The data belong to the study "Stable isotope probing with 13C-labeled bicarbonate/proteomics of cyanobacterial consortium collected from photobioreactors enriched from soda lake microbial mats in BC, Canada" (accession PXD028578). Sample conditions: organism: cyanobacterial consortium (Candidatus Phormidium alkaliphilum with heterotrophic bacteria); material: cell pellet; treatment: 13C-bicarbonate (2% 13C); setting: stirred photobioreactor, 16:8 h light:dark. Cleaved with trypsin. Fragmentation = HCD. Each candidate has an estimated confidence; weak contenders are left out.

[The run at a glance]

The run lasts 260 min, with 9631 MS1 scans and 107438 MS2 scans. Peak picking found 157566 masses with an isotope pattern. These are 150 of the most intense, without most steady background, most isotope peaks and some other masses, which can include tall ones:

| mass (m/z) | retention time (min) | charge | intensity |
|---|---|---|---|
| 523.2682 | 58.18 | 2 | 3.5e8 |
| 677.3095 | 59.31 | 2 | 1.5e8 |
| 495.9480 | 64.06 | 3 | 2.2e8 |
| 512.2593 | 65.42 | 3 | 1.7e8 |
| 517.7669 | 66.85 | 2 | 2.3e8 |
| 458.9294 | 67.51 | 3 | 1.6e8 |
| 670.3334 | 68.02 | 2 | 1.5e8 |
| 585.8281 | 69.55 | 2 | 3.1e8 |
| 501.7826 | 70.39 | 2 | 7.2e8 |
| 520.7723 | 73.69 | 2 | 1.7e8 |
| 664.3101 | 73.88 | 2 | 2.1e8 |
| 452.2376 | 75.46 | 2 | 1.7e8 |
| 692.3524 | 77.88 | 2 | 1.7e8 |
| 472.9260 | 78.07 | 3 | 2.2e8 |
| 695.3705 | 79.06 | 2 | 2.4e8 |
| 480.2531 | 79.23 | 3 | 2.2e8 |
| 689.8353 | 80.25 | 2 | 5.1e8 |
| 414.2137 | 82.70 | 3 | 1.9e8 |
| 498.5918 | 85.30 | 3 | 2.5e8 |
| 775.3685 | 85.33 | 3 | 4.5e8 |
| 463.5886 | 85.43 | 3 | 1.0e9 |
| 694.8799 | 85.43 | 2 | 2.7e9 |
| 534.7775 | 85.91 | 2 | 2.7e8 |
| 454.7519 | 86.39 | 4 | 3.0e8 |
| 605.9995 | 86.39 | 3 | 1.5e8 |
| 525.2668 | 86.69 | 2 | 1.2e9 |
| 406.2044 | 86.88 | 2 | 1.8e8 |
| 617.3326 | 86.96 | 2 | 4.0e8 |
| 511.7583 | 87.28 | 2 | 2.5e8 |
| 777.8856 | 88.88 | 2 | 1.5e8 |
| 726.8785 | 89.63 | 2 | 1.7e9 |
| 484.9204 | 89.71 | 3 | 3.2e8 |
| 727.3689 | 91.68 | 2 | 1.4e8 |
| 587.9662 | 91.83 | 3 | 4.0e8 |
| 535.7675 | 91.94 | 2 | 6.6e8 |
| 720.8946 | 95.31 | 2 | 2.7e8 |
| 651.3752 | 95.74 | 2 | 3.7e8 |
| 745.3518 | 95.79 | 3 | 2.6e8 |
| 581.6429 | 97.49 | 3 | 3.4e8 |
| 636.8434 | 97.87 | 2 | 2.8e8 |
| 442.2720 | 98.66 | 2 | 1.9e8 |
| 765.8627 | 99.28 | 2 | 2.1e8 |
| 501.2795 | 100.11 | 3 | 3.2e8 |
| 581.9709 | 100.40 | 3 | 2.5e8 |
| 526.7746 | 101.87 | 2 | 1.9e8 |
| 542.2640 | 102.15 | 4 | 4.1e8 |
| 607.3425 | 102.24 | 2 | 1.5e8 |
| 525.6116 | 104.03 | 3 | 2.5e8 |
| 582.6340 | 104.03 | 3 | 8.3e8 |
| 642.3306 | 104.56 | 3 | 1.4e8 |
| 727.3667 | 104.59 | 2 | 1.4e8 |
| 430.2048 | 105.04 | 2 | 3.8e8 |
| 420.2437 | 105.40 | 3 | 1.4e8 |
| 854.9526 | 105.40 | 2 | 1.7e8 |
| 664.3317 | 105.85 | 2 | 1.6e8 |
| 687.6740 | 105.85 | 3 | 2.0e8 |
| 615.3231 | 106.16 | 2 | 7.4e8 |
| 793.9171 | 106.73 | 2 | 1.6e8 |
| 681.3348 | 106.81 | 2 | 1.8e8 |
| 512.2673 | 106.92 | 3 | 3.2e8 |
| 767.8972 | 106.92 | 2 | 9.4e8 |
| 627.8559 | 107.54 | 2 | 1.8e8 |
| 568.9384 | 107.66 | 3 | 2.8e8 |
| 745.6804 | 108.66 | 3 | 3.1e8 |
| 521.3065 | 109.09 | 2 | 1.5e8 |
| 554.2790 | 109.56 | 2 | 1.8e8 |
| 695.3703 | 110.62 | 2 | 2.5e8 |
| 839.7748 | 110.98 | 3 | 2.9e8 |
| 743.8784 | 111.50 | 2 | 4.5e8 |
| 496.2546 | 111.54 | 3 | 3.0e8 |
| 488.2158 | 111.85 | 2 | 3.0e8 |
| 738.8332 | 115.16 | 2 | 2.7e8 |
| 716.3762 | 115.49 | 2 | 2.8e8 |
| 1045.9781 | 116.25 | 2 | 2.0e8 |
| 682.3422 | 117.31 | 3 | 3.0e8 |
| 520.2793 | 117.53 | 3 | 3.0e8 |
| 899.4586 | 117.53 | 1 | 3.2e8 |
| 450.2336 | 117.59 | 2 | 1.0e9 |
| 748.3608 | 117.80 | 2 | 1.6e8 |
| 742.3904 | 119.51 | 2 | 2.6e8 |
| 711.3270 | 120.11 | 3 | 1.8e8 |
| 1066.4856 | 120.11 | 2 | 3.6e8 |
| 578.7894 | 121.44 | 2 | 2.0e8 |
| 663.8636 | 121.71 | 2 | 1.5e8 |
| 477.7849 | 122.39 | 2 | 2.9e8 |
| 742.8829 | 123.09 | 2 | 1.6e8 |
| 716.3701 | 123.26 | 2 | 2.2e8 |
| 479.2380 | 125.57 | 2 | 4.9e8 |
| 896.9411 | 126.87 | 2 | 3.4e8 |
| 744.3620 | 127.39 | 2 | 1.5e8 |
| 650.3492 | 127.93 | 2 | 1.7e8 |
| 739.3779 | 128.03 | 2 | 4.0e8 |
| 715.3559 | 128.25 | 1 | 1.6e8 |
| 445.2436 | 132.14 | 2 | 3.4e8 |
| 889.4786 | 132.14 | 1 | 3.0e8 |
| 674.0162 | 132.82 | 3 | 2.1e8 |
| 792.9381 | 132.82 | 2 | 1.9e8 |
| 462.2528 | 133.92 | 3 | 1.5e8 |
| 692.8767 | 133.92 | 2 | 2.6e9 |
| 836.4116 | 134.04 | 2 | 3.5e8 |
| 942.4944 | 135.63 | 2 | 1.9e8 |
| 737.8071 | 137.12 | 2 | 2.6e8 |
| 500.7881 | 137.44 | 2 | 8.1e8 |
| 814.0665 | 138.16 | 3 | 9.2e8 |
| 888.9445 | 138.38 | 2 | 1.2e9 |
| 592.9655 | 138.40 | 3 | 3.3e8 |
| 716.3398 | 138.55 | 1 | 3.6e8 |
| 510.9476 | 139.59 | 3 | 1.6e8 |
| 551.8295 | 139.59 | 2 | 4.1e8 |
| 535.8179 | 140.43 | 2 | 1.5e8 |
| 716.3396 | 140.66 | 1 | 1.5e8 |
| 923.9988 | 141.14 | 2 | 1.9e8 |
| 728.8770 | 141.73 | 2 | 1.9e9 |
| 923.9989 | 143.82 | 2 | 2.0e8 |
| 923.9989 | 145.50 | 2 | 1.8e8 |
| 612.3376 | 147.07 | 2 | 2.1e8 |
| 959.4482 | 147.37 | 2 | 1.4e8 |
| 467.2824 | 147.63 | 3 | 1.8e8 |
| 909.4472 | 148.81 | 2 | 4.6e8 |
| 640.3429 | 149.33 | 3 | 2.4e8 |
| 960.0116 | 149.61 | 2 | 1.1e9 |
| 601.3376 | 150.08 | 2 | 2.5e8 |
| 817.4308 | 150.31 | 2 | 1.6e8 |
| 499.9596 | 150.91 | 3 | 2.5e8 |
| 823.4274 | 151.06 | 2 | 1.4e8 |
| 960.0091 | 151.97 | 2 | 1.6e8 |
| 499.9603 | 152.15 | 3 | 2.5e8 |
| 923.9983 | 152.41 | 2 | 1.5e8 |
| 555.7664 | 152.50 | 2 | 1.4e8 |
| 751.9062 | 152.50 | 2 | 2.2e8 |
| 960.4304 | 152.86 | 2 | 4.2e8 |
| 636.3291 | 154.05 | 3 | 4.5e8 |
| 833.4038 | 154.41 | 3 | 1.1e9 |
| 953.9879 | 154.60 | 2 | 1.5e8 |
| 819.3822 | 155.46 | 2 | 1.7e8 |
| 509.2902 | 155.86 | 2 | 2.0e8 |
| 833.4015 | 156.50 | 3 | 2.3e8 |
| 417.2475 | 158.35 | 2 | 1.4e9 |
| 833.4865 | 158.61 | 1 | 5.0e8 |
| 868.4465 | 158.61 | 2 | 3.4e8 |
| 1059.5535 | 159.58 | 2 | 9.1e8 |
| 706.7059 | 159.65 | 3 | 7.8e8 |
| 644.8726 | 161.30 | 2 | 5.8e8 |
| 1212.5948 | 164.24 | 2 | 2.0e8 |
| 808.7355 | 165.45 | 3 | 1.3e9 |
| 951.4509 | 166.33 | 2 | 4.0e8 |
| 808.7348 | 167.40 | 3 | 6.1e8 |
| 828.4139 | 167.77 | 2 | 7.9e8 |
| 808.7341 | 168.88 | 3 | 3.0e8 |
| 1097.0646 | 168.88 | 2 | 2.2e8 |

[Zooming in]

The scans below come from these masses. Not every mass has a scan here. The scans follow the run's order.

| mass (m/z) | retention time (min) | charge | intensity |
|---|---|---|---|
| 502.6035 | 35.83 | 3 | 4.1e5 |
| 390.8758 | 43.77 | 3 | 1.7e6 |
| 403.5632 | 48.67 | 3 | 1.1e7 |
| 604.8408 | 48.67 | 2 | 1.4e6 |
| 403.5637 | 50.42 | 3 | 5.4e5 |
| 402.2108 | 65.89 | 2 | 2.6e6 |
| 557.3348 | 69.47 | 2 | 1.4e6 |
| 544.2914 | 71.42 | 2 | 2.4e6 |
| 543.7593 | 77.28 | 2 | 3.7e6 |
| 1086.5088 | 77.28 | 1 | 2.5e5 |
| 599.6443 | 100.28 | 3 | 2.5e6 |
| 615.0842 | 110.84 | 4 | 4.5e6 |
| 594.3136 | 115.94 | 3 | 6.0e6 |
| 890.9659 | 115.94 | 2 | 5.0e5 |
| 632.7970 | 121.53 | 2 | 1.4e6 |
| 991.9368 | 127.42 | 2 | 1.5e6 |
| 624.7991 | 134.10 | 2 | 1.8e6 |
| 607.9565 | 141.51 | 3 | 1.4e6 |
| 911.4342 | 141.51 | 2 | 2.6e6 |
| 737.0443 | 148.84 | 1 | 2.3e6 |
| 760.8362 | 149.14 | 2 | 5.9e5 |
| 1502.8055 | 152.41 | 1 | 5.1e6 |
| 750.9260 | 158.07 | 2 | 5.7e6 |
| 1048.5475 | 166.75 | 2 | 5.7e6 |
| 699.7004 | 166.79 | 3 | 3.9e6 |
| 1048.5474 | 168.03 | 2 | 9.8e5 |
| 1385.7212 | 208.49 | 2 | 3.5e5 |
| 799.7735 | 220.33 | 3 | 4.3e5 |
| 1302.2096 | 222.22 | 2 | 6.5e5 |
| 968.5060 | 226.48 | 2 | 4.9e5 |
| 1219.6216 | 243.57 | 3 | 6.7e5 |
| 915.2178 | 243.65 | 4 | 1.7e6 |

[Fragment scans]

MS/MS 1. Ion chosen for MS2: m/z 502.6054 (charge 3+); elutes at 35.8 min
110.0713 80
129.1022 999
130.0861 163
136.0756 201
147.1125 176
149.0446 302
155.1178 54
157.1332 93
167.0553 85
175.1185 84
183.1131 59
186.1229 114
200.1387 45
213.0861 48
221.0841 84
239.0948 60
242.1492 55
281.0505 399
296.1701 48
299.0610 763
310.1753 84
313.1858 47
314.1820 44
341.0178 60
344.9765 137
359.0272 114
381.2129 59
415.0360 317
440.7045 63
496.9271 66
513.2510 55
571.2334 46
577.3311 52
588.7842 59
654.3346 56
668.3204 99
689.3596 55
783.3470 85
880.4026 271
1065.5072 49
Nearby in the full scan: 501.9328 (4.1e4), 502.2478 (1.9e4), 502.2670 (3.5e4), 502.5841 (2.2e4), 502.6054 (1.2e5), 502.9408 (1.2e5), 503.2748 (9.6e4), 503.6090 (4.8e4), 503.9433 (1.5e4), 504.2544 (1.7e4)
Annotation: y1-H2O at 129.1022, y1-NH3 at 130.0861, Y immonium at 136.0756, y1 at 147.1125, b2-NH3 at 183.1131, b2 at 200.1387, y2 at 310.1753, internal AIQ at 313.1858, internal QGK at 314.1820, y3 at 381.2129, y8++ at 440.7045, parent-NH3+++ at 496.9271, internal PDSAEA at 571.2334, y11-NH3++ at 588.7842, y6 at 668.3204, y7 at 783.3470, y8 at 880.4026
What it could be:
1. KAIQGKPDSAEAYK (prob. 99%)

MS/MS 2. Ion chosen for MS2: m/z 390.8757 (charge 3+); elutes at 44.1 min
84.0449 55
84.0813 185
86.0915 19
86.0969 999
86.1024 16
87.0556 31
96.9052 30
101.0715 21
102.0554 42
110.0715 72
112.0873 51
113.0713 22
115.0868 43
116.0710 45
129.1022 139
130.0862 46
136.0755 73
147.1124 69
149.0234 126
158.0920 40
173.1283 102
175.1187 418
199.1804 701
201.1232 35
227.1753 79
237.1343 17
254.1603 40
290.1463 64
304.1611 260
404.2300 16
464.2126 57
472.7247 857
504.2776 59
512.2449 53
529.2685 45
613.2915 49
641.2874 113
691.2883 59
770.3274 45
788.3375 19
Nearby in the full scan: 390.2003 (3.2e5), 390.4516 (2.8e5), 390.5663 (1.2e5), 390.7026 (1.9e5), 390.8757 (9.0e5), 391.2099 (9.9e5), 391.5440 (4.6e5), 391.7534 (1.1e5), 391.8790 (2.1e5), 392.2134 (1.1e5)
Annotation: none made
What it could be: not identified

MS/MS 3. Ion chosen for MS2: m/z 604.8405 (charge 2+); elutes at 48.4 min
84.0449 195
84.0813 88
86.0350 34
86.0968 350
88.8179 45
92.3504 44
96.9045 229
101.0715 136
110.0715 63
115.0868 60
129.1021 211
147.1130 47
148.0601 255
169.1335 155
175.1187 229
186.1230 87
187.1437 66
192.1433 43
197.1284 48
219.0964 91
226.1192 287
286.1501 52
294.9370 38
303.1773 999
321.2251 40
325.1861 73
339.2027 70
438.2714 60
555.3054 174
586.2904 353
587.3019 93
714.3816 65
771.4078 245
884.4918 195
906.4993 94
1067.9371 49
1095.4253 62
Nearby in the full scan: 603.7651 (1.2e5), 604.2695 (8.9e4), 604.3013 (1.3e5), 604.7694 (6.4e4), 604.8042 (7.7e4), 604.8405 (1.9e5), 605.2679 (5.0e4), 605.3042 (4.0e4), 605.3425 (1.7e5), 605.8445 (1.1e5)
Annotation: Q-NH3 immonium at 84.0449, K-NH3 immonium at 84.0813, L/I immonium at 86.0968, Q immonium at 101.0715, a2 at 169.1335, y1 at 175.1187, internal GK at 186.1230, b2 at 197.1284, internal PQ at 226.1192, y2-NH3 at 286.1501, y2 at 303.1773, b3 at 325.1861, internal PQL at 339.2027, b4 at 438.2714, y10++ at 555.3054, y5 at 586.2904, y6 at 714.3816, y7 at 771.4078, y8 at 884.4918, b9 at 906.4993
What it could be:
1. VPQLGKPADQR (prob. 99%)

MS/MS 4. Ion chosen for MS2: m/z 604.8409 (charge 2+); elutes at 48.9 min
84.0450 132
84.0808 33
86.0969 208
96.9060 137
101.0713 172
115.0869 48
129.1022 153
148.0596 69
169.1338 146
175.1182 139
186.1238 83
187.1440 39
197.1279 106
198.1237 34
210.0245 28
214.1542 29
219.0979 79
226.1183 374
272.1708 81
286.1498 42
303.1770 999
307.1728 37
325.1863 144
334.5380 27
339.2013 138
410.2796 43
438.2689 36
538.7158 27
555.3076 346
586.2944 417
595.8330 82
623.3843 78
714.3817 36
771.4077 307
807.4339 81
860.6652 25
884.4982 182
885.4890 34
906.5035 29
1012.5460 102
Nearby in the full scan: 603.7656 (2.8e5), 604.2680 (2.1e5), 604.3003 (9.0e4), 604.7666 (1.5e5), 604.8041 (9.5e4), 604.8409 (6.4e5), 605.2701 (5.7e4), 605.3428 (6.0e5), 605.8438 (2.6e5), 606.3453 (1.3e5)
The same precursor as scan 3. Shared peaks include that scan's b9, y1, y2, y5, y6, y7, y8 and y10++.
Annotation: Q-NH3 immonium at 84.0450, K-NH3 immonium at 84.0808, L/I immonium at 86.0969, Q immonium at 101.0713, a2 at 169.1338, y1 at 175.1182, internal GK at 186.1238, b2 at 197.1279, internal PQ-CO at 198.1237, internal PQ at 226.1183, y2-NH3 at 286.1498, y2 at 303.1770, b3-H2O at 307.1728, b3 at 325.1863, internal PQL at 339.2013, b4 at 438.2689, y10++ at 555.3076, y5 at 586.2944, parent-H2O++ at 595.8330, b6 at 623.3843, y6 at 714.3817, y7 at 771.4077, y8 at 884.4982, b9 at 906.5035, y9 at 1012.5460
What it could be:
1. VPQLGKPADQR (prob. 99%)

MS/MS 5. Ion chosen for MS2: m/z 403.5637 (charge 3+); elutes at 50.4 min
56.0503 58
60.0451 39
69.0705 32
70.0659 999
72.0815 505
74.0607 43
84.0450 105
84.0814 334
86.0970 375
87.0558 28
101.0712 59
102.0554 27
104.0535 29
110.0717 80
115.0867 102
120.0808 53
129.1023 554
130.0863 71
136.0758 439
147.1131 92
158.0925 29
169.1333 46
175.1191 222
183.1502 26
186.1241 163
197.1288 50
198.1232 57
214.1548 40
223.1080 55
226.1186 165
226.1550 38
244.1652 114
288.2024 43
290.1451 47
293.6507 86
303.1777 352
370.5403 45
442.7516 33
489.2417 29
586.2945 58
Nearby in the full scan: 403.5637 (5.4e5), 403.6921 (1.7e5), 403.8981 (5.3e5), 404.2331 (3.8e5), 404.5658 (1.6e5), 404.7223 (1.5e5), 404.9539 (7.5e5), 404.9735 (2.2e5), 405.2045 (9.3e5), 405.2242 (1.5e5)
The same neutral mass as scan 4, at another charge. The peaks in common include scan 4's b2, y1, y2 and y5.
Annotation: P immonium at 70.0659, V immonium at 72.0815, Q-NH3 immonium at 84.0450, K-NH3 immonium at 84.0814, L/I immonium at 86.0970, Q immonium at 101.0712, y1-NH3 at 158.0925, a2 at 169.1333, y1 at 175.1191, internal GK at 186.1241, b2 at 197.1288, internal PQ-CO at 198.1232, internal PQ at 226.1186, internal KP at 226.1550, y5++ at 293.6507, y2 at 303.1777, y10+++ at 370.5403, y8++ at 442.7516, y4 at 489.2417, y5 at 586.2945
What it could be:
1. VPQLGKPADQR (prob. 99%)

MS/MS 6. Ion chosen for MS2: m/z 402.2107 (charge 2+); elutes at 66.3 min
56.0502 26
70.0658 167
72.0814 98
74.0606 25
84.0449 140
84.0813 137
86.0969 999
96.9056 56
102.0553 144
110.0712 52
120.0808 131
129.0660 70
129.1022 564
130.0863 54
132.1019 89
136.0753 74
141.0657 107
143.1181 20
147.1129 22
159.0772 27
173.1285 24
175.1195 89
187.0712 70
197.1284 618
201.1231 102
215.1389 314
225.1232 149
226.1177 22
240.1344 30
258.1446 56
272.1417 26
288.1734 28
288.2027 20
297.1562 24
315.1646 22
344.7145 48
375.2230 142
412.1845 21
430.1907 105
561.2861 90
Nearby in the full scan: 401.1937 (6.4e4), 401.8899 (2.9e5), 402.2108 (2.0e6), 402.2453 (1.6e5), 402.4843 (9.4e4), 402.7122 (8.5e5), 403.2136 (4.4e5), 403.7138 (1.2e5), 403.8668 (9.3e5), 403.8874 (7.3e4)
Annotation: E-H2O immonium at 84.0449, K-NH3 immonium at 84.0813, L/I immonium at 86.0969, a1 at 102.0553, y1 at 132.1019, a2 at 215.1389, b2-H2O at 225.1232, y5-H2O++ at 272.1417, internal GEK-H2O at 297.1562, internal GEK at 315.1646, y3 at 375.2230, internal GEKD at 430.1907, y5 at 561.2861
What it could be:
1. ELGEKDI (prob. 30%)

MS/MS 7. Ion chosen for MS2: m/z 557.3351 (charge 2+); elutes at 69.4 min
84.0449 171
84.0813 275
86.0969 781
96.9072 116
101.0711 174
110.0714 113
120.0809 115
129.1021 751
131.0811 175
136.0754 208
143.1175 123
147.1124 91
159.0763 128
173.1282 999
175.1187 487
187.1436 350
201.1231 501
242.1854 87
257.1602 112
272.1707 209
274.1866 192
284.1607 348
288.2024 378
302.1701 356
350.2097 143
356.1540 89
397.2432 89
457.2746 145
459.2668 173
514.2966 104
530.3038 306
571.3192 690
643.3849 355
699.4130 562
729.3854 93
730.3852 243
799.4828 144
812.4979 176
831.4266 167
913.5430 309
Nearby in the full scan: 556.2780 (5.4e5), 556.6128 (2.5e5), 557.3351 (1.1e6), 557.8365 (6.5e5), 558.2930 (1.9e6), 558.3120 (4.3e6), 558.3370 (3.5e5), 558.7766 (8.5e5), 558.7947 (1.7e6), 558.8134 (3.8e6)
Annotation: E-H2O immonium at 84.0449, K-NH3 immonium at 84.0813, L/I immonium at 86.0969, a2 at 173.1282, y1 at 175.1187, b2 at 201.1231, internal IK at 242.1854, b3-H2O at 284.1607, y2 at 288.2024, b3 at 302.1701, y6++ at 350.2097, b4-H2O at 397.2432, y8++ at 457.2746, y4 at 514.2966, y5 at 571.3192, y6 at 699.4130, y7 at 812.4979, y8 at 913.5430
What it could be:
1. TVTIKGPEIR (prob. 99%)

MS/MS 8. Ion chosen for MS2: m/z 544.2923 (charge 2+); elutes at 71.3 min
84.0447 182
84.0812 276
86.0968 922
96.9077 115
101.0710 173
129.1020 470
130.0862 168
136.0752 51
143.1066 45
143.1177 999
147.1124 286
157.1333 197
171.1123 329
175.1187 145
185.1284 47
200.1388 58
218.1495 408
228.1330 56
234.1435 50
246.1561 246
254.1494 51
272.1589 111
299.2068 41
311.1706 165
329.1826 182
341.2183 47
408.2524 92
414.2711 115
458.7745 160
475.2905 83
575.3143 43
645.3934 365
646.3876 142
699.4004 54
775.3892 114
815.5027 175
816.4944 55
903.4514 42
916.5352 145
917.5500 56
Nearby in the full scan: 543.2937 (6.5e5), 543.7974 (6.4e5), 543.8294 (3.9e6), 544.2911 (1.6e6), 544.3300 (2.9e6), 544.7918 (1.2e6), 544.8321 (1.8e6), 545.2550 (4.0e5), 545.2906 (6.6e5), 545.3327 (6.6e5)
Annotation: E-H2O immonium at 84.0447, L/I immonium at 86.0968, Q immonium at 101.0710, a2 at 157.1333, y1 at 175.1187, b2 at 185.1284, y2 at 246.1561, y5 at 575.3143, y7 at 775.3892, y8 at 903.4514
What it could be:
1. ALQEATLDAR (prob. 99%)

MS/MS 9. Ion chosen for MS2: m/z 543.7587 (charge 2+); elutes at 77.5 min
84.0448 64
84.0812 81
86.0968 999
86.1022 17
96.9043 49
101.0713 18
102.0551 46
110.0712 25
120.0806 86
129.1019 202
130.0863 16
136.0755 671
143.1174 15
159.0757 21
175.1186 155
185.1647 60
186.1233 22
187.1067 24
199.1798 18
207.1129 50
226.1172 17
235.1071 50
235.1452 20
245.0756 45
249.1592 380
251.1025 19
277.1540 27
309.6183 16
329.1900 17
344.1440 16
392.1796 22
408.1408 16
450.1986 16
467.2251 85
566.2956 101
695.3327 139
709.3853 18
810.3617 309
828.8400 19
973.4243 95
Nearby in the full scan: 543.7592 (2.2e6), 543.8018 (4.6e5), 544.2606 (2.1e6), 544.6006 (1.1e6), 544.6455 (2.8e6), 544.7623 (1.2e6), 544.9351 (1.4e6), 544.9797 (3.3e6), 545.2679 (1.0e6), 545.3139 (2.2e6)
Annotation: E-H2O immonium at 84.0448, L/I immonium at 86.0968, E immonium at 102.0551, Y immonium at 136.0755, y1 at 175.1186, internal DE at 245.0756, a2 at 249.1592, b2 at 277.1540, internal DEV at 344.1440, b3 at 392.1796, internal YDE at 408.1408, y3-NH3 at 450.1986, y3 at 467.2251, y4 at 566.2956, y5 at 695.3327, y6 at 810.3617, y7 at 973.4243
What it could be:
1. IYDEVYER (prob. 99%)

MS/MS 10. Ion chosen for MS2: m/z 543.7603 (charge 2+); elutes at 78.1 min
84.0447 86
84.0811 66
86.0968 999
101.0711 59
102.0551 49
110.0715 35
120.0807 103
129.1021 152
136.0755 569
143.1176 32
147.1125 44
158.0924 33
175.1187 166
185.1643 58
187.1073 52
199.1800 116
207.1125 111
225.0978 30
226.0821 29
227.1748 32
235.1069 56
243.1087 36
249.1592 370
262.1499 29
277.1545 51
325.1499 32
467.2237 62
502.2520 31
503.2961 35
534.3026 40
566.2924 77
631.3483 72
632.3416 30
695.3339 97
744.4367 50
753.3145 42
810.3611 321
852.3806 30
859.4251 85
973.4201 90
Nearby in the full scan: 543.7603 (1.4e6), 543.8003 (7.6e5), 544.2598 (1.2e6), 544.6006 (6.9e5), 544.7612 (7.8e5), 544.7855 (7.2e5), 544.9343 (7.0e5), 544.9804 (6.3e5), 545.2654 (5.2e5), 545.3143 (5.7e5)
Same precursor as scan 9. Shared peaks include that scan's b2, y1, y3, y4, y5, y6 and y7.
Annotation: E-H2O immonium at 84.0447, L/I immonium at 86.0968, E immonium at 102.0551, Y immonium at 136.0755, y1-NH3 at 158.0924, y1 at 175.1187, a2 at 249.1592, b2 at 277.1545, y3 at 467.2237, y4 at 566.2924, y5 at 695.3339, y6 at 810.3611, y7 at 973.4201
What it could be:
1. IYDEVYER (prob. 99%)

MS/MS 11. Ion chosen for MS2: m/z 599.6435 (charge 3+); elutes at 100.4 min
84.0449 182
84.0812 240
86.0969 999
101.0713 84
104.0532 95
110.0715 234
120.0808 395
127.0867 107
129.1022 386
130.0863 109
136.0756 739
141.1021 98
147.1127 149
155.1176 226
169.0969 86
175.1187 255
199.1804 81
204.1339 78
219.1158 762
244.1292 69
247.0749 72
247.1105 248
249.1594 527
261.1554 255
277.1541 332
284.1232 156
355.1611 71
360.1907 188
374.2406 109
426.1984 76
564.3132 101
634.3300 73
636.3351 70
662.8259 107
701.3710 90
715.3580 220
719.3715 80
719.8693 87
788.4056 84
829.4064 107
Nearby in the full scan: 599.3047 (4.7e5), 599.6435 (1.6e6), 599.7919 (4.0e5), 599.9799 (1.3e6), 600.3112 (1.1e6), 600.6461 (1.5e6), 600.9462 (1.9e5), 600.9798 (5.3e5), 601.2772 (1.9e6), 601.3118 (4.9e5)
Annotation: E-H2O immonium at 84.0449, K-NH3 immonium at 84.0812, L/I immonium at 86.0969, M immonium at 104.0532, H immonium at 110.0715, y1-H2O at 129.1022, y1-NH3 at 130.0863, y1 at 147.1127, y2 at 204.1339, a2 at 219.1158, y3-NH3 at 244.1292, b2 at 247.1105, y3 at 261.1554, b3 at 360.1907, y4 at 374.2406, y13++ at 662.8259, y7 at 715.3580, y14++ at 719.3715, y14++ isotope at 719.8693, b15-H2O++ at 788.4056, y8 at 829.4064
What it could be:
1. M(+15.99)VILGTVTHNPDELGGK (prob. 99%)

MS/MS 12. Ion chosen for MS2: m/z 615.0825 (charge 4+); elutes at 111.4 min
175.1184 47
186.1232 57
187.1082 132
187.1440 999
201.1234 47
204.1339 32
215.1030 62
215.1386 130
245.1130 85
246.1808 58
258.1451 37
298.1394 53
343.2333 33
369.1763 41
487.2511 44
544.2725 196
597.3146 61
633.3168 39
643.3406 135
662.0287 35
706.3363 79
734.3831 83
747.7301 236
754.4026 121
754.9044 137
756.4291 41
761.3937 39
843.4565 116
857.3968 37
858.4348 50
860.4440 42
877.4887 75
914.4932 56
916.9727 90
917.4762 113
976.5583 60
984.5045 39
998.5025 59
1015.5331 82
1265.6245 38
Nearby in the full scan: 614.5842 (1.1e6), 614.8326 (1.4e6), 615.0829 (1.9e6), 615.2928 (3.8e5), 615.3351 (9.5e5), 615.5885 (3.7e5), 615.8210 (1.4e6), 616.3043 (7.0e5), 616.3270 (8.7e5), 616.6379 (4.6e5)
Annotation: a2 at 187.1440, b2 at 215.1386, y2 at 246.1808, y10++ at 633.3168, y17+++ at 662.0287, y6 at 734.3831, y20+++ at 747.7301, b19-NH3++ at 1015.5331, y10 at 1265.6245
What it could be:
1. TLGAEVRPVPAVPYRDPNNYVK isolated at M+2 (prob. 55%)

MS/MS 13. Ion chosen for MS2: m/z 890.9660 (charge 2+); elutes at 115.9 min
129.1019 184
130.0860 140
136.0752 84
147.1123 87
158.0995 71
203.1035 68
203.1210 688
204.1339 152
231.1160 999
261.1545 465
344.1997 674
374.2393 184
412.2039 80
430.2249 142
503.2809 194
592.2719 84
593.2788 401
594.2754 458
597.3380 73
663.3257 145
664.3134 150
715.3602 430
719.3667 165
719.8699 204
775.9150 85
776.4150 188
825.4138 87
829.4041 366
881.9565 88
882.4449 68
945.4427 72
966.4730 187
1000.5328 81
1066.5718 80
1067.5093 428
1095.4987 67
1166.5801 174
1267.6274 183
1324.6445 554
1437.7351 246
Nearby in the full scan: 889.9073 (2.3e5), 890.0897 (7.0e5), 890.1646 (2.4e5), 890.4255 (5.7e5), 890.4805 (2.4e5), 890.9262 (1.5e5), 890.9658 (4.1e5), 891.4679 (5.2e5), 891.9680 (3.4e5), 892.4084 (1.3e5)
Against scan 11, the neutral mass is about 15.99 Da lighter. The peaks in common include scan 11's y1, y2, y3, y4, y7, y8 and y14++. Shifted by that mass: that scan's b2 to 231.1160, b3 to 344.1997.
Annotation: y1-H2O at 129.1019, y1-NH3 at 130.0860, y1 at 147.1123, a2 at 203.1210, y2 at 204.1339, b2 at 231.1160, y3 at 261.1545, b3 at 344.1997, y4 at 374.2393, y5 at 503.2809, b6-H2O at 597.3380, y7 at 715.3602, y14++ at 719.3667, y14++ isotope at 719.8699, y15++ at 775.9150, y8 at 829.4041, parent-H2O++ at 881.9565, parent-NH3++ at 882.4449, b10 at 1066.5718, y10 at 1067.5093, y11 at 1166.5801, y12 at 1267.6274, y13 at 1324.6445, y14 at 1437.7351
What it could be:
1. MVILGTVTHNPDELGGK (prob. 99%)

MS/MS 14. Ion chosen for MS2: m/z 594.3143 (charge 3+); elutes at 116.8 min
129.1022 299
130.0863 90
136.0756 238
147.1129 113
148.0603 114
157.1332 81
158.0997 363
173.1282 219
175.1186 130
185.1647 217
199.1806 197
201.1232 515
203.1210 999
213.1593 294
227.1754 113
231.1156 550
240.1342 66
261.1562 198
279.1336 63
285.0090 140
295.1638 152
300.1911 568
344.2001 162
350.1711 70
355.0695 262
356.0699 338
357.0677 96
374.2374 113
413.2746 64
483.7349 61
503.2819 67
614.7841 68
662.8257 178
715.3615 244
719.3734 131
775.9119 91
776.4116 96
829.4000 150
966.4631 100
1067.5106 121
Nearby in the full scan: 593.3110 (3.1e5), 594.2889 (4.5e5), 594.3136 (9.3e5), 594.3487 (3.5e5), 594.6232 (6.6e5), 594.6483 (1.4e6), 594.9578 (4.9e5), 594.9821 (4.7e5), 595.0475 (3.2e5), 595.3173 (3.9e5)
The same neutral mass as scan 13, at another charge. Shared peaks include that scan's y3, y4, y5, y7, y8, y10, y14++ and y15++.
Annotation: y1-H2O at 129.1022, y1-NH3 at 130.0863, y1 at 147.1129, internal TV-CO at 173.1282, internal VI-CO at 185.1647, internal IL-CO at 199.1806, internal TV at 201.1232, a2 at 203.1210, internal VI at 213.1593, internal IL at 227.1754, b2 at 231.1156, y3 at 261.1562, b3 at 344.2001, y4 at 374.2374, y9++ at 483.7349, y5 at 503.2819, y13++ at 662.8257, y7 at 715.3615, y14++ at 719.3734, y15++ at 775.9119, y15++ isotope at 776.4116, y8 at 829.4000, y9 at 966.4631, y10 at 1067.5106
What it could be:
1. MVILGTVTHNPDELGGK (prob. 99%)

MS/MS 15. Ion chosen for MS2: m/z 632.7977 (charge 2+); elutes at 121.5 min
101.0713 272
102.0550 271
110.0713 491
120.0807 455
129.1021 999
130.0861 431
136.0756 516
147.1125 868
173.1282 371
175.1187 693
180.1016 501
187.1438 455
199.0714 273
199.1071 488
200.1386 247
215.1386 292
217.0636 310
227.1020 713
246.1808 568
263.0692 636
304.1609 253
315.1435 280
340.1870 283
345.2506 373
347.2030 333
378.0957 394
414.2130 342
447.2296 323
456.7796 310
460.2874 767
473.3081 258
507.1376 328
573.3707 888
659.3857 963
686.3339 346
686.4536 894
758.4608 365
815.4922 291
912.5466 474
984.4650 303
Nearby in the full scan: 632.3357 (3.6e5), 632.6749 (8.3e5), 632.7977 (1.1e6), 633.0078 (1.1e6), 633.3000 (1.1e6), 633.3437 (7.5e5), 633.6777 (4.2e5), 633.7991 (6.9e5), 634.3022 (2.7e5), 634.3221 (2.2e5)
Annotation: Q immonium at 101.0713, E immonium at 102.0550, y1-H2O at 129.1021, y1-NH3 at 130.0861, y1 at 147.1125, b2-CH4SO at 199.0714, y2 at 246.1808, b2 at 263.0692, y3 at 345.2506, b3 at 378.0957, internal VWQ at 414.2130, y4 at 473.3081, b4 at 507.1376, y5 at 659.3857, y6 at 758.4608
What it could be:
1. M(+15.99)DDEVWQVVK (prob. 99%)

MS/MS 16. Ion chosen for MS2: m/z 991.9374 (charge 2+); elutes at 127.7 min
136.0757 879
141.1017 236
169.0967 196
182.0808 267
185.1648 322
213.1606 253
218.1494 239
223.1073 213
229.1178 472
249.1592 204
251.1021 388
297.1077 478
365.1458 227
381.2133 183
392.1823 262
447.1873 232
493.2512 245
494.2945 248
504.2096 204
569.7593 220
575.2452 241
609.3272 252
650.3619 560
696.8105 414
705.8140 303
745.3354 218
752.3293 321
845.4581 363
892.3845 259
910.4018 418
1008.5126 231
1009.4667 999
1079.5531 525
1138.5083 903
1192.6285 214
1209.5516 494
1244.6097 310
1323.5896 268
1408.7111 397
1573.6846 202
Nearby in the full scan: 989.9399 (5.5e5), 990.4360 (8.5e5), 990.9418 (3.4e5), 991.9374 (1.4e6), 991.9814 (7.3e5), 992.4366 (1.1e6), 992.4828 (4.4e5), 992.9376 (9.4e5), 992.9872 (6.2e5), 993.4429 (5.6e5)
Annotation: Y immonium at 136.0757, y1 at 182.0808, internal SY-CO at 223.1073, internal VE at 229.1178, internal SY at 251.1021, y2 at 297.1077, internal NSY at 365.1458, y3-H2O at 392.1823, b10-NH3++ at 447.1873, b5 at 493.2512, b12++ at 569.7593, b15-H2O++ at 696.8105, b15++ at 705.8140, b8 at 752.3293, b10-H2O at 892.3845, b10 at 910.4018, b11 at 1009.4667, b12 at 1138.5083, b13 at 1209.5516, b14 at 1323.5896, b16 at 1573.6846
What it could be:
1. ANHGLSGDSAVEANSYLDY (prob. 99%)

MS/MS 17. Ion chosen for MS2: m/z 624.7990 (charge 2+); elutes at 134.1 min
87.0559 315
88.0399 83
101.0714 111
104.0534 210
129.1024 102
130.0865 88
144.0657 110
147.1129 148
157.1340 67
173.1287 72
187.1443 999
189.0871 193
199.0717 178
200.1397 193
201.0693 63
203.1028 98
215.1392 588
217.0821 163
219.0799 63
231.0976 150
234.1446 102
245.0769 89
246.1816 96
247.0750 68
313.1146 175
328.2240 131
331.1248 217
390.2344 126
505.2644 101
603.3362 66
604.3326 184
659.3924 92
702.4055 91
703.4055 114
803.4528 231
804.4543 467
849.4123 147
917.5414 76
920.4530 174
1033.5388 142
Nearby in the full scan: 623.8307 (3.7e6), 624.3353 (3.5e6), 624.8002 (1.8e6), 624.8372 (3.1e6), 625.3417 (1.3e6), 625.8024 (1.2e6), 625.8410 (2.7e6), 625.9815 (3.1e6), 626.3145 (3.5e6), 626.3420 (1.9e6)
Relative to scan 15, this peptide measures about 16.00 Da lighter. Shared peaks include that scan's y1, y2 and y5. Shifted by that mass: that scan's b2 to 247.0750.
Annotation: D immonium at 88.0399, Q immonium at 101.0714, M immonium at 104.0534, y1-H2O at 129.1024, y1-NH3 at 130.0865, y1 at 147.1129, a2 at 219.0799, y2 at 246.1816, b2 at 247.0750, y3-NH3 at 328.2240, y5 at 659.3924
What it could be:
1. MDDEVWQVVK (prob. 90%)
Probably mixed in: TLLANMVDGVSK [z=2] - b2 at 215.1392, y2 at 234.1446, y4 at 390.2344, y5 at 505.2644, y6 at 604.3326, y8 at 849.4123, y9 at 920.4530, y10 at 1033.5388

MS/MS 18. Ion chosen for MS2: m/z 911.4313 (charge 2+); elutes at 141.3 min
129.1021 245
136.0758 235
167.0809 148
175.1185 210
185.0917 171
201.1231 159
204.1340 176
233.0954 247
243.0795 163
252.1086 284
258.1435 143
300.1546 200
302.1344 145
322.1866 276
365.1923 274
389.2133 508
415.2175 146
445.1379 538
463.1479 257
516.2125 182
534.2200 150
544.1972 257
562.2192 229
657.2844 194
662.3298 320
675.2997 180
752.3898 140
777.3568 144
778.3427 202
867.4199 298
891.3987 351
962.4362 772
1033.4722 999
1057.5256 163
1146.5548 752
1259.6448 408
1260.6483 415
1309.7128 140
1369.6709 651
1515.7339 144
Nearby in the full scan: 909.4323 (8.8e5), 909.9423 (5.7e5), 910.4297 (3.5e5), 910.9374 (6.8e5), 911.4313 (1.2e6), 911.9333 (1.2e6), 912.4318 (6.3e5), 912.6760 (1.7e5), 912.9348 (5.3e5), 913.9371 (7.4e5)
Annotation: y1-H2O at 129.1021, a2 at 233.0954, b2-H2O at 243.0795, y2-NH3 at 258.1435, internal SDV at 302.1344, y3 at 389.2133, internal SDVL at 415.2175, b4-H2O at 445.1379, b4 at 463.1479, a5 at 534.2200, b5 at 562.2192, b6-H2O at 657.2844, y5 at 662.3298, b6 at 675.2997, y6 at 777.3568, y7 at 891.3987, y8 at 962.4362, y9 at 1033.4722, y10 at 1146.5548, y11 at 1259.6448, y11 isotope at 1260.6483
What it could be:
1. EMSDVLLAANDC(+57.02)LNQK isolated at M+1 (prob. 99%)

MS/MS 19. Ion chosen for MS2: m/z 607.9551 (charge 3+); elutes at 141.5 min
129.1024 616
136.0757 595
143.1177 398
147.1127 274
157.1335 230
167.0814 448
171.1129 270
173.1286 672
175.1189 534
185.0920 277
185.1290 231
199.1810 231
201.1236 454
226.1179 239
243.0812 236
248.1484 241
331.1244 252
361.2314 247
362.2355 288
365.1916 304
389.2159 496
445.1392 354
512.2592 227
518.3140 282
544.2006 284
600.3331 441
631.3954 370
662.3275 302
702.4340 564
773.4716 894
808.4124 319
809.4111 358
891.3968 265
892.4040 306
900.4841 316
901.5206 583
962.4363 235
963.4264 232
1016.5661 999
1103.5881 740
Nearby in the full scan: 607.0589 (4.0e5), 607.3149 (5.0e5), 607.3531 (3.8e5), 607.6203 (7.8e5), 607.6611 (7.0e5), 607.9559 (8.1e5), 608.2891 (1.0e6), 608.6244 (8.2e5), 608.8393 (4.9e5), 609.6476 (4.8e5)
Annotation: y1-H2O at 129.1024, y1 at 147.1127, b2-H2O at 243.0812, y3 at 389.2159, b4-H2O at 445.1392, y5 at 662.3275, y7 at 891.3968, y7 isotope at 892.4040, y8 at 962.4363
What it could be:
1. EMSDVLLAANDC(+57.02)LNQK isolated at M+1 (prob. 90%)

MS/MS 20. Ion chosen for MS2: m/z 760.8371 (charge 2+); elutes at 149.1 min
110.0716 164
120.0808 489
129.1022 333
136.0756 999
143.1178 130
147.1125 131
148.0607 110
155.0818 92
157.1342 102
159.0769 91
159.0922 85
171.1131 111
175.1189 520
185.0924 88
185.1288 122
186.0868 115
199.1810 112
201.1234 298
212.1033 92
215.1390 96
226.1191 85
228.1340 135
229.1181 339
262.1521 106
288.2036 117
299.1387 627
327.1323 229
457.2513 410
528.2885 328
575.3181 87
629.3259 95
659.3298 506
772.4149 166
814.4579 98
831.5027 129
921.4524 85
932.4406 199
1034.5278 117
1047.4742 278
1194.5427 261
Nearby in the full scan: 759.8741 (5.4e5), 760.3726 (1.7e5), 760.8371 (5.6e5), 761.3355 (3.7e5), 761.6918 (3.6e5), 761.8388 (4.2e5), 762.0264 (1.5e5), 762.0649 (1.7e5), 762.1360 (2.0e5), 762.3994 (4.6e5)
Annotation: F immonium at 120.0808, Y immonium at 136.0756, y1 at 175.1189, internal NA at 186.0868, internal PN at 212.1033, a2 at 299.1387, b2 at 327.1323, y4 at 457.2513, y5 at 528.2885, y6 at 659.3298, y7 at 772.4149, y8 at 932.4406, y9 at 1047.4742, y10 at 1194.5427
What it could be:
1. YYFDC(+57.02)LMAPNAR (prob. 99%)

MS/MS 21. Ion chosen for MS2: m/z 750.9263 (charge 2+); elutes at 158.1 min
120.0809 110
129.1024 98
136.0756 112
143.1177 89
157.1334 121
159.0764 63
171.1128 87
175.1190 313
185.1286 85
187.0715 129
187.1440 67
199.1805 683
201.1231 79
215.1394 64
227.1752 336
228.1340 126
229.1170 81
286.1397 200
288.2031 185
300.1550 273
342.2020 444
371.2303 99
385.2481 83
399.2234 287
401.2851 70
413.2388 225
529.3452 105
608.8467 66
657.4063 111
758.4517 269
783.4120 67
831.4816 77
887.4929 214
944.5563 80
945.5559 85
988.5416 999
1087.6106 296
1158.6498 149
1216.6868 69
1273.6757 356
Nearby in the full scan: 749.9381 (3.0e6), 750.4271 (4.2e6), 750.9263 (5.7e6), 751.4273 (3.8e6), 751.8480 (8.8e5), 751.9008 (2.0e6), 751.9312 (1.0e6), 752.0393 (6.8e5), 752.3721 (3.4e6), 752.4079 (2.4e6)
Annotation: internal AV-CO at 143.1177, internal DA-CO at 159.0764, internal AV at 171.1128, y1 at 175.1190, internal DA at 187.0715, a2 at 199.1805, internal VT at 201.1231, b2 at 227.1752, internal LD at 229.1170, internal DAV at 286.1397, y2 at 288.2031, internal LDA at 300.1550, b3 at 342.2020, internal LDAV at 399.2234, y3 at 401.2851, b4 at 413.2388, y4 at 529.3452, y5 at 657.4063, y6 at 758.4517, y7 at 887.4929, y8 at 988.5416, y9 at 1087.6106, y10 at 1158.6498, y11 at 1273.6757
What it could be:
1. ILDAVTETQQLLR isolated at M+1 (prob. 99%)

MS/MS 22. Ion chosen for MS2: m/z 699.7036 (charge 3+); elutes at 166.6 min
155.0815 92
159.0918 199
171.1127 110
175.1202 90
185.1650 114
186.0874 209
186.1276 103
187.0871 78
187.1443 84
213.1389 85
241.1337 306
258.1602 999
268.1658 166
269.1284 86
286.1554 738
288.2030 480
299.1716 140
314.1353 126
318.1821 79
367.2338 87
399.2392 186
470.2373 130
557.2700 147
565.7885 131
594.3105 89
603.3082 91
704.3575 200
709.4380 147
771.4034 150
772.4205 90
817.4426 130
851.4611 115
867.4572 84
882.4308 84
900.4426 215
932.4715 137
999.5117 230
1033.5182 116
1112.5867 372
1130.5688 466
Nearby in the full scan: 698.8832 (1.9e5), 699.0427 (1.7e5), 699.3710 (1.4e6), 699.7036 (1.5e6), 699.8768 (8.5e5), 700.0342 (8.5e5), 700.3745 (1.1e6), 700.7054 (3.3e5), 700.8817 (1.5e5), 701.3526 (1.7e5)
Annotation: y1 at 175.1202, b2 at 186.0874, internal PGI at 268.1658, y2 at 288.2030, b3 at 299.1716, internal PTD at 314.1353, internal PGIV at 367.2338, y10-NH3++ at 557.2700, y10++ at 565.7885, y5 at 603.3082, y6 at 704.3575, y7 at 817.4426, b9 at 867.4572, y8 at 932.4715, y9 at 1033.5182, y10 at 1130.5688
What it could be:
1. ANLATEPGIVPTDLTEADLR isolated at M+1 (prob. 99%)

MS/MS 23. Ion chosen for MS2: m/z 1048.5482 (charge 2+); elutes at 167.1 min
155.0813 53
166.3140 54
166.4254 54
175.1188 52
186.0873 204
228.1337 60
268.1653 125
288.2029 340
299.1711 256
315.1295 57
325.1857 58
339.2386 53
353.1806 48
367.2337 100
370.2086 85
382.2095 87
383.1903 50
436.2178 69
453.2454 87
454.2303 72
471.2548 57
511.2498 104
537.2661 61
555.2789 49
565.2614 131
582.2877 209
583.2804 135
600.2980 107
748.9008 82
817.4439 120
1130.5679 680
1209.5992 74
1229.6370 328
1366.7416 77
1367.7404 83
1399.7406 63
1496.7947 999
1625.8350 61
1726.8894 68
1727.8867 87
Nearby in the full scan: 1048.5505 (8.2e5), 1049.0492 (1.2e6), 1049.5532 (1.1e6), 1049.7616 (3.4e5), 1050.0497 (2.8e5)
Annotation: internal PG at 155.0813, y1 at 175.1188, b2 at 186.0873, internal NL at 228.1337, internal PGI at 268.1653, y2 at 288.2029, b3 at 299.1711, b4-NH3 at 353.1806, internal PGIV at 367.2337, b4 at 370.2086, b5-H2O at 453.2454, b5-NH3 at 454.2303, b5 at 471.2548, b6-H2O at 582.2877, b6 at 600.2980, y14++ at 748.9008, y7 at 817.4439, y10 at 1130.5679, y11 at 1229.6370, y13 at 1399.7406, y14 at 1496.7947, y15 at 1625.8350, y16 at 1726.8894, y16 isotope at 1727.8867
What it could be:
1. ANLATEPGIVPTDLTEADLR (prob. 98%)

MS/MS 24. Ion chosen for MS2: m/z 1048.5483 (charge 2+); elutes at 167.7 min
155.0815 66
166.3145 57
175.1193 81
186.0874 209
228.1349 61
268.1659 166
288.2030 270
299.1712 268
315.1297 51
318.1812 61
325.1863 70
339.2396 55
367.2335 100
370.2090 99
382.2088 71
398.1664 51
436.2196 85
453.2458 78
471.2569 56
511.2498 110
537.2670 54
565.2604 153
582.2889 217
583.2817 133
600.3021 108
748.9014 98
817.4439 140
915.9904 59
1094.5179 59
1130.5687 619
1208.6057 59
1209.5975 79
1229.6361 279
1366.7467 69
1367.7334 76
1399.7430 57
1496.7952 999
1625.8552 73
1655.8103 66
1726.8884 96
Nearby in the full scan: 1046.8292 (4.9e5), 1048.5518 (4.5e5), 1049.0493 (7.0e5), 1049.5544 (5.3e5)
Same precursor as scan 23. The peaks in common include that scan's y2, y7, y10, y11, y13, y14, y14++ and y16.
Annotation: internal PG at 155.0815, y1 at 175.1193, b2 at 186.0874, internal NL at 228.1349, internal PGI at 268.1659, y2 at 288.2030, b3 at 299.1712, internal PGIV at 367.2335, b4 at 370.2090, b5-H2O at 453.2458, b5 at 471.2569, b6-H2O at 582.2889, b6 at 600.3021, y14++ at 748.9014, y7 at 817.4439, y10 at 1130.5687, y11 at 1229.6361, y13 at 1399.7430, y14 at 1496.7952, y16 at 1726.8884
What it could be:
1. ANLATEPGIVPTDLTEADLR (prob. 99%)

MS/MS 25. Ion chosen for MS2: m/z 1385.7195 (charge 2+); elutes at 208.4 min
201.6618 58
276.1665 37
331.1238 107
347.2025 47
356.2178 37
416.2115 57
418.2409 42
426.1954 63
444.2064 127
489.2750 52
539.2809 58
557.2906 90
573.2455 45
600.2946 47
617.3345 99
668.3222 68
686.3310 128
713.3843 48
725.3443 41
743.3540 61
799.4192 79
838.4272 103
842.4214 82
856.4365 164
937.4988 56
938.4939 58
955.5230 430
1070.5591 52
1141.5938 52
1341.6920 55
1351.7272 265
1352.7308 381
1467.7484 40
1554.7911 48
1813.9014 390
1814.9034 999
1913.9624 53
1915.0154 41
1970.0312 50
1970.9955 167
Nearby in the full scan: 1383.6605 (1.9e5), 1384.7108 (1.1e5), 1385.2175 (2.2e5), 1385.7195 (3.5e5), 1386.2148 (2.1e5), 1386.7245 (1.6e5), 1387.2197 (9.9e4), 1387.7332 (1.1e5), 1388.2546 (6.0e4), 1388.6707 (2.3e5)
Annotation: y2 at 276.1665, b4 at 331.1238, y3 at 347.2025, internal IIE at 356.2178, a5 at 416.2115, y4 at 418.2409, b5-H2O at 426.1954, b5 at 444.2064, y5 at 489.2750, b6-H2O at 539.2809, b6 at 557.2906, y6 at 617.3345, b7-H2O at 668.3222, b7 at 686.3310, y7-NH3 at 713.3843, b8 at 799.4192, b9-H2O at 838.4272, b9 at 856.4365, b10-H2O at 937.4988, y10-NH3 at 938.4939, b10 at 955.5230, y11 at 1070.5591, y12 at 1141.5938, y14 at 1351.7272, y14 isotope at 1352.7308, b18 at 1813.9014, b18 isotope at 1814.9034
What it could be:
1. SGADIIELGVPYSDPLADGPAIQAAATR isolated at M+2 (prob. 99%)

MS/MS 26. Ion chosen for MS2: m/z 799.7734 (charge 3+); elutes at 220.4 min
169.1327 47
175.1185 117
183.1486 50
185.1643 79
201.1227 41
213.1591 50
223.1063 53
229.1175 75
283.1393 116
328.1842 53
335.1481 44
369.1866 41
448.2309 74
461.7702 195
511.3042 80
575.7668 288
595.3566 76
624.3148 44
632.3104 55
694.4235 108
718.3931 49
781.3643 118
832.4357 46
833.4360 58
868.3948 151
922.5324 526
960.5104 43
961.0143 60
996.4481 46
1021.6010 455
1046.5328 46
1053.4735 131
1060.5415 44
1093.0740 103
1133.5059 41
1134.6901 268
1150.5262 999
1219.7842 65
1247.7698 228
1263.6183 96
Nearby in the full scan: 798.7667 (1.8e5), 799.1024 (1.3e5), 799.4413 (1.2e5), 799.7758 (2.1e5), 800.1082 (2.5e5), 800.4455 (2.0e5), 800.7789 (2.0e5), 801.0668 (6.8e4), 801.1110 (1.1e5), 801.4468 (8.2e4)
Annotation: y1 at 175.1185, internal IV-CO at 185.1643, internal DL-CO at 201.1227, internal IV at 213.1591, internal DL at 229.1175, internal PGQ at 283.1393, internal VLD at 328.1842, y2 at 335.1481, b3 at 369.1866, y3 at 448.2309, b8++ at 461.7702, b9++ at 511.3042, y10++ at 575.7668, b5 at 595.3566, y11++ at 632.3104, b6 at 694.4235, y6 at 781.3643, y7 at 868.3948, b8 at 922.5324, y8 at 996.4481, b9 at 1021.6010, y9 at 1053.4735, y10-NH3 at 1133.5059, b10 at 1134.6901, y10 at 1150.5262, b11 at 1247.7698, y11 at 1263.6183
What it could be:
1. RPDLIVLDVILPGQSGFELC(+57.02)R (prob. 99%)

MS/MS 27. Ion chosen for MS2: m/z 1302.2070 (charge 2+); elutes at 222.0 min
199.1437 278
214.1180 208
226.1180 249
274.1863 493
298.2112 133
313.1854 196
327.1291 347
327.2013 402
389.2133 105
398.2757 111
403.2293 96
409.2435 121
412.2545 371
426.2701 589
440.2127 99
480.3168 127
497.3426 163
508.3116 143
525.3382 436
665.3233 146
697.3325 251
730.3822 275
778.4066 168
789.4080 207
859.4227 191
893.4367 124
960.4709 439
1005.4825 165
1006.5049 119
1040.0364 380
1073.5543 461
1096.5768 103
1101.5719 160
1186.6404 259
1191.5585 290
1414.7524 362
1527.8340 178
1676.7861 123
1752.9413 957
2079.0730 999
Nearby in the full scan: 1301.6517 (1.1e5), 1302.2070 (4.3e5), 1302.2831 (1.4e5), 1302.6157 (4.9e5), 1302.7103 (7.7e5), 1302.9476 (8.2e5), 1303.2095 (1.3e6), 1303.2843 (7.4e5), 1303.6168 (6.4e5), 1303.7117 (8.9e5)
Annotation: b2 at 199.1437, internal VN at 214.1180, internal PQ at 226.1180, y2 at 274.1863, b3 at 298.2112, internal VVN at 313.1854, internal PND at 327.1291, internal VNL at 327.2013, y3 at 389.2133, b4 at 412.2545, internal VVNL at 426.2701, internal LPND at 440.2127, a5 at 497.3426, b5-NH3 at 508.3116, b5 at 525.3382, internal PNDPQL at 665.3233, y6 at 730.3822, y7 at 859.4227, y8 at 960.4709, y18++ at 1040.0364, y9 at 1073.5543, y19++ at 1096.5768, y10 at 1186.6404, y12 at 1414.7524, y13 at 1527.8340, y15 at 1752.9413, y18 at 2079.0730
What it could be:
1. VVVNLPNDPQLIDILTENNLDVR (prob. 99%)

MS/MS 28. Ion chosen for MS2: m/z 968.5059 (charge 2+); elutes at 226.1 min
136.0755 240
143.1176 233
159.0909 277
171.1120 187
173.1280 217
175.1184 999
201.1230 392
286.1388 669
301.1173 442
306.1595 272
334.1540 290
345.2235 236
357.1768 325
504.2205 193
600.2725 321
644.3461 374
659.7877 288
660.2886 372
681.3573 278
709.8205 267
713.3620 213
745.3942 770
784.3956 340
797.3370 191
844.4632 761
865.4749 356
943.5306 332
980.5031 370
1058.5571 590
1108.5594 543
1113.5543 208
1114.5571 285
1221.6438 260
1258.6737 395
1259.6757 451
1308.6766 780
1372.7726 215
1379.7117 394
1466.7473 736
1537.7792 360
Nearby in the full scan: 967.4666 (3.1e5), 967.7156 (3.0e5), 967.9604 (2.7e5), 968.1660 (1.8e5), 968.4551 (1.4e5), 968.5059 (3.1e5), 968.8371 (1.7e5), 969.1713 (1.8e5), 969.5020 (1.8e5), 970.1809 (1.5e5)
Annotation: Y immonium at 136.0755, a2 at 143.1176, b2 at 171.1120, internal SL-CO at 173.1280, y1 at 175.1184, internal SL at 201.1230, b3 at 286.1388, internal LQD at 357.1768, y5 at 681.3573, y7 at 865.4749, y8 at 980.5031, y9 at 1108.5594, y10 at 1221.6438, y11 at 1308.6766, y12 at 1379.7117, y13 at 1466.7473, y14 at 1537.7792
What it could be:
1. GLDLASASLQDALYELTR (prob. 99%)

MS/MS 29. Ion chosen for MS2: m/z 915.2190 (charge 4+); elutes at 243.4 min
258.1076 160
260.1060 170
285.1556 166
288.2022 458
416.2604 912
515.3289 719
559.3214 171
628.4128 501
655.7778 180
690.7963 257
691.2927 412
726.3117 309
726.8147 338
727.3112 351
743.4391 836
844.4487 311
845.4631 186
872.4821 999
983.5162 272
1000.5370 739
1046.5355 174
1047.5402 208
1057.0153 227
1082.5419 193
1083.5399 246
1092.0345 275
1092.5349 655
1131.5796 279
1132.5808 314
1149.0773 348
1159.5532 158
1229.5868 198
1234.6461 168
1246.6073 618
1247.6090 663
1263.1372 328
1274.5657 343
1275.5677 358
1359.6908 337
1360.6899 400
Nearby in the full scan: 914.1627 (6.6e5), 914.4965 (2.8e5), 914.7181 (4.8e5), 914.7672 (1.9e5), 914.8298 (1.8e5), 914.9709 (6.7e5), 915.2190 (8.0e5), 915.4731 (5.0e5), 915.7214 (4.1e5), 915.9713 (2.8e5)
Annotation: internal EQ at 258.1076, internal MQ at 260.1060, b3 at 285.1556, y2 at 288.2022, y3 at 416.2604, y4 at 515.3289, y5 at 628.4128, b7-NH3 at 727.3112, y6 at 743.4391, y7 at 872.4821, y8-NH3 at 983.5162, y8 at 1000.5370, b20++ at 1092.0345, b20++ isotope at 1092.5349, y9 at 1131.5796, y9 isotope at 1132.5808, y10-NH3 at 1229.5868, y10 at 1246.6073, y10 isotope at 1247.6090, b12 at 1274.5657, b12 isotope at 1275.5677, y11 at 1359.6908, y11 isotope at 1360.6899
What it could be:
1. ANVNDMVSKAEDPEKILEQAIIDMQEDLVQLR isolated at M+3 (prob. 70%)
2. ANVNDMVSKAEDPEKILEQ(+0.98)AIIDMQEDLVQLR isolated at M+2 (prob. 15%)
3. ANVN(+0.98)DMVSKAEDPEKILEQAIIDMQEDLVQLR isolated at M+2 (prob. 5%)
A deamidated peptide is hard to tell from a heavier isotope of the unmodified one.

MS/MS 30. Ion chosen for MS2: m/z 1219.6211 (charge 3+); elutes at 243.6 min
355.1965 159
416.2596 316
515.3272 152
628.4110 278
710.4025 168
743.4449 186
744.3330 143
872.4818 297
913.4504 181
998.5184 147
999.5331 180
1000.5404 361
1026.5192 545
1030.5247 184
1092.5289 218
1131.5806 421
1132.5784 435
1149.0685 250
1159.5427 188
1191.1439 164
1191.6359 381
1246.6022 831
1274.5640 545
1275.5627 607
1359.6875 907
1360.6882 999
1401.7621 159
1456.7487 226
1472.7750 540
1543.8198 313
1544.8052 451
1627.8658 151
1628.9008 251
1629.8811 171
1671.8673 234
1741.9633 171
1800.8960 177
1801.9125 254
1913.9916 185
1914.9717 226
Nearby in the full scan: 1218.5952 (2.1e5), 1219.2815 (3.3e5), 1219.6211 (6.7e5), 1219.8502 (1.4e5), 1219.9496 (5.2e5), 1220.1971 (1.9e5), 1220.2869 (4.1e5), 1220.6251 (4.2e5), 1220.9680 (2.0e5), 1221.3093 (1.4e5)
Annotation: internal PEK at 355.1965, y3 at 416.2596, y4 at 515.3272, y5 at 628.4110, internal PEKILE at 710.4025, y6 at 743.4449, b7 at 744.3330, y7 at 872.4818, y8 at 1000.5404, b20++ at 1092.5289, y9 at 1131.5806, y9 isotope at 1132.5784, b21++ at 1149.0685, b11 at 1159.5427, y20++ at 1191.6359, y10 at 1246.6022, b12 at 1274.5640, b12 isotope at 1275.5627, y11 at 1359.6875, y11 isotope at 1360.6882, y25++ at 1456.7487, y12 at 1472.7750, y13 at 1543.8198, y15 at 1801.9125, y16 at 1914.9717
What it could be:
1. ANVNDMVSKAEDPEKILEQ(+0.98)AIIDMQEDLVQLR isolated at M+1 (prob. 60%)
2. ANVNDMVSKAEDPEKILEQAIIDMQEDLVQLR isolated at M+2 (prob. 30%)
A deamidated peptide is hard to tell from a heavier isotope of the unmodified one.

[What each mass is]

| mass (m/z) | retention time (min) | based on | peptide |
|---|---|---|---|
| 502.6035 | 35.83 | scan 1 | KAIQGKPDSAEAYK |
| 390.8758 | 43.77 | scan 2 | unlabelled |
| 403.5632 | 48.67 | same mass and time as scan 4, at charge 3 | VPQLGKPADQR |
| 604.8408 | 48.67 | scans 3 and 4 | VPQLGKPADQR |
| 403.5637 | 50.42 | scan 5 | VPQLGKPADQR |
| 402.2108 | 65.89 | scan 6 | ELGEKDI (only a guess) |
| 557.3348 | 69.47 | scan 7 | TVTIKGPEIR |
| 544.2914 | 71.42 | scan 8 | ALQEATLDAR |
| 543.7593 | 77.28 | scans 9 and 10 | IYDEVYER |
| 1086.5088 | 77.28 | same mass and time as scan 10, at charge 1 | IYDEVYER |
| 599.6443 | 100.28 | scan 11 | M(+15.99)VILGTVTHNPDELGGK |
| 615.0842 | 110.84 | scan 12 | TLGAEVRPVPAVPYRDPNNYVK isolated at M+2 (uncertain) |
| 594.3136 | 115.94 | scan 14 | MVILGTVTHNPDELGGK |
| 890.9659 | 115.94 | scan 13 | MVILGTVTHNPDELGGK |
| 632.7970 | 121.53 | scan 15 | M(+15.99)DDEVWQVVK |
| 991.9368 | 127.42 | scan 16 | ANHGLSGDSAVEANSYLDY |
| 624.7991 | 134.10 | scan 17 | MDDEVWQVVK |
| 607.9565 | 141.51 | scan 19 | EMSDVLLAANDC(+57.02)LNQK isolated at M+1 |
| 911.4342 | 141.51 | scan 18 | EMSDVLLAANDC(+57.02)LNQK isolated at M+1 |
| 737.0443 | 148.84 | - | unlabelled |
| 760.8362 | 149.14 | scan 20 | YYFDC(+57.02)LMAPNAR |
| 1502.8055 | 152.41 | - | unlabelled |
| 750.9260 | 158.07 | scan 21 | ILDAVTETQQLLR isolated at M+1 |
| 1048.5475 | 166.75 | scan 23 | ANLATEPGIVPTDLTEADLR |
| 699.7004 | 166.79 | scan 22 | ANLATEPGIVPTDLTEADLR isolated at M+1 |
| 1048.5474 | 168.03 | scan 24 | ANLATEPGIVPTDLTEADLR |
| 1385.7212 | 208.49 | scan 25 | SGADIIELGVPYSDPLADGPAIQAAATR isolated at M+2 |
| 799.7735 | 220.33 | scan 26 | RPDLIVLDVILPGQSGFELC(+57.02)R |
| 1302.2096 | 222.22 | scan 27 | VVVNLPNDPQLIDILTENNLDVR |
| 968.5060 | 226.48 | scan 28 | GLDLASASLQDALYELTR |
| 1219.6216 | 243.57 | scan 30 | ANVNDMVSKAEDPEKILEQ(+0.98)AIIDMQEDLVQLR isolated at M+1 (uncertain) |
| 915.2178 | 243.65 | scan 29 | ANVNDMVSKAEDPEKILEQAIIDMQEDLVQLR isolated at M+3 (uncertain) |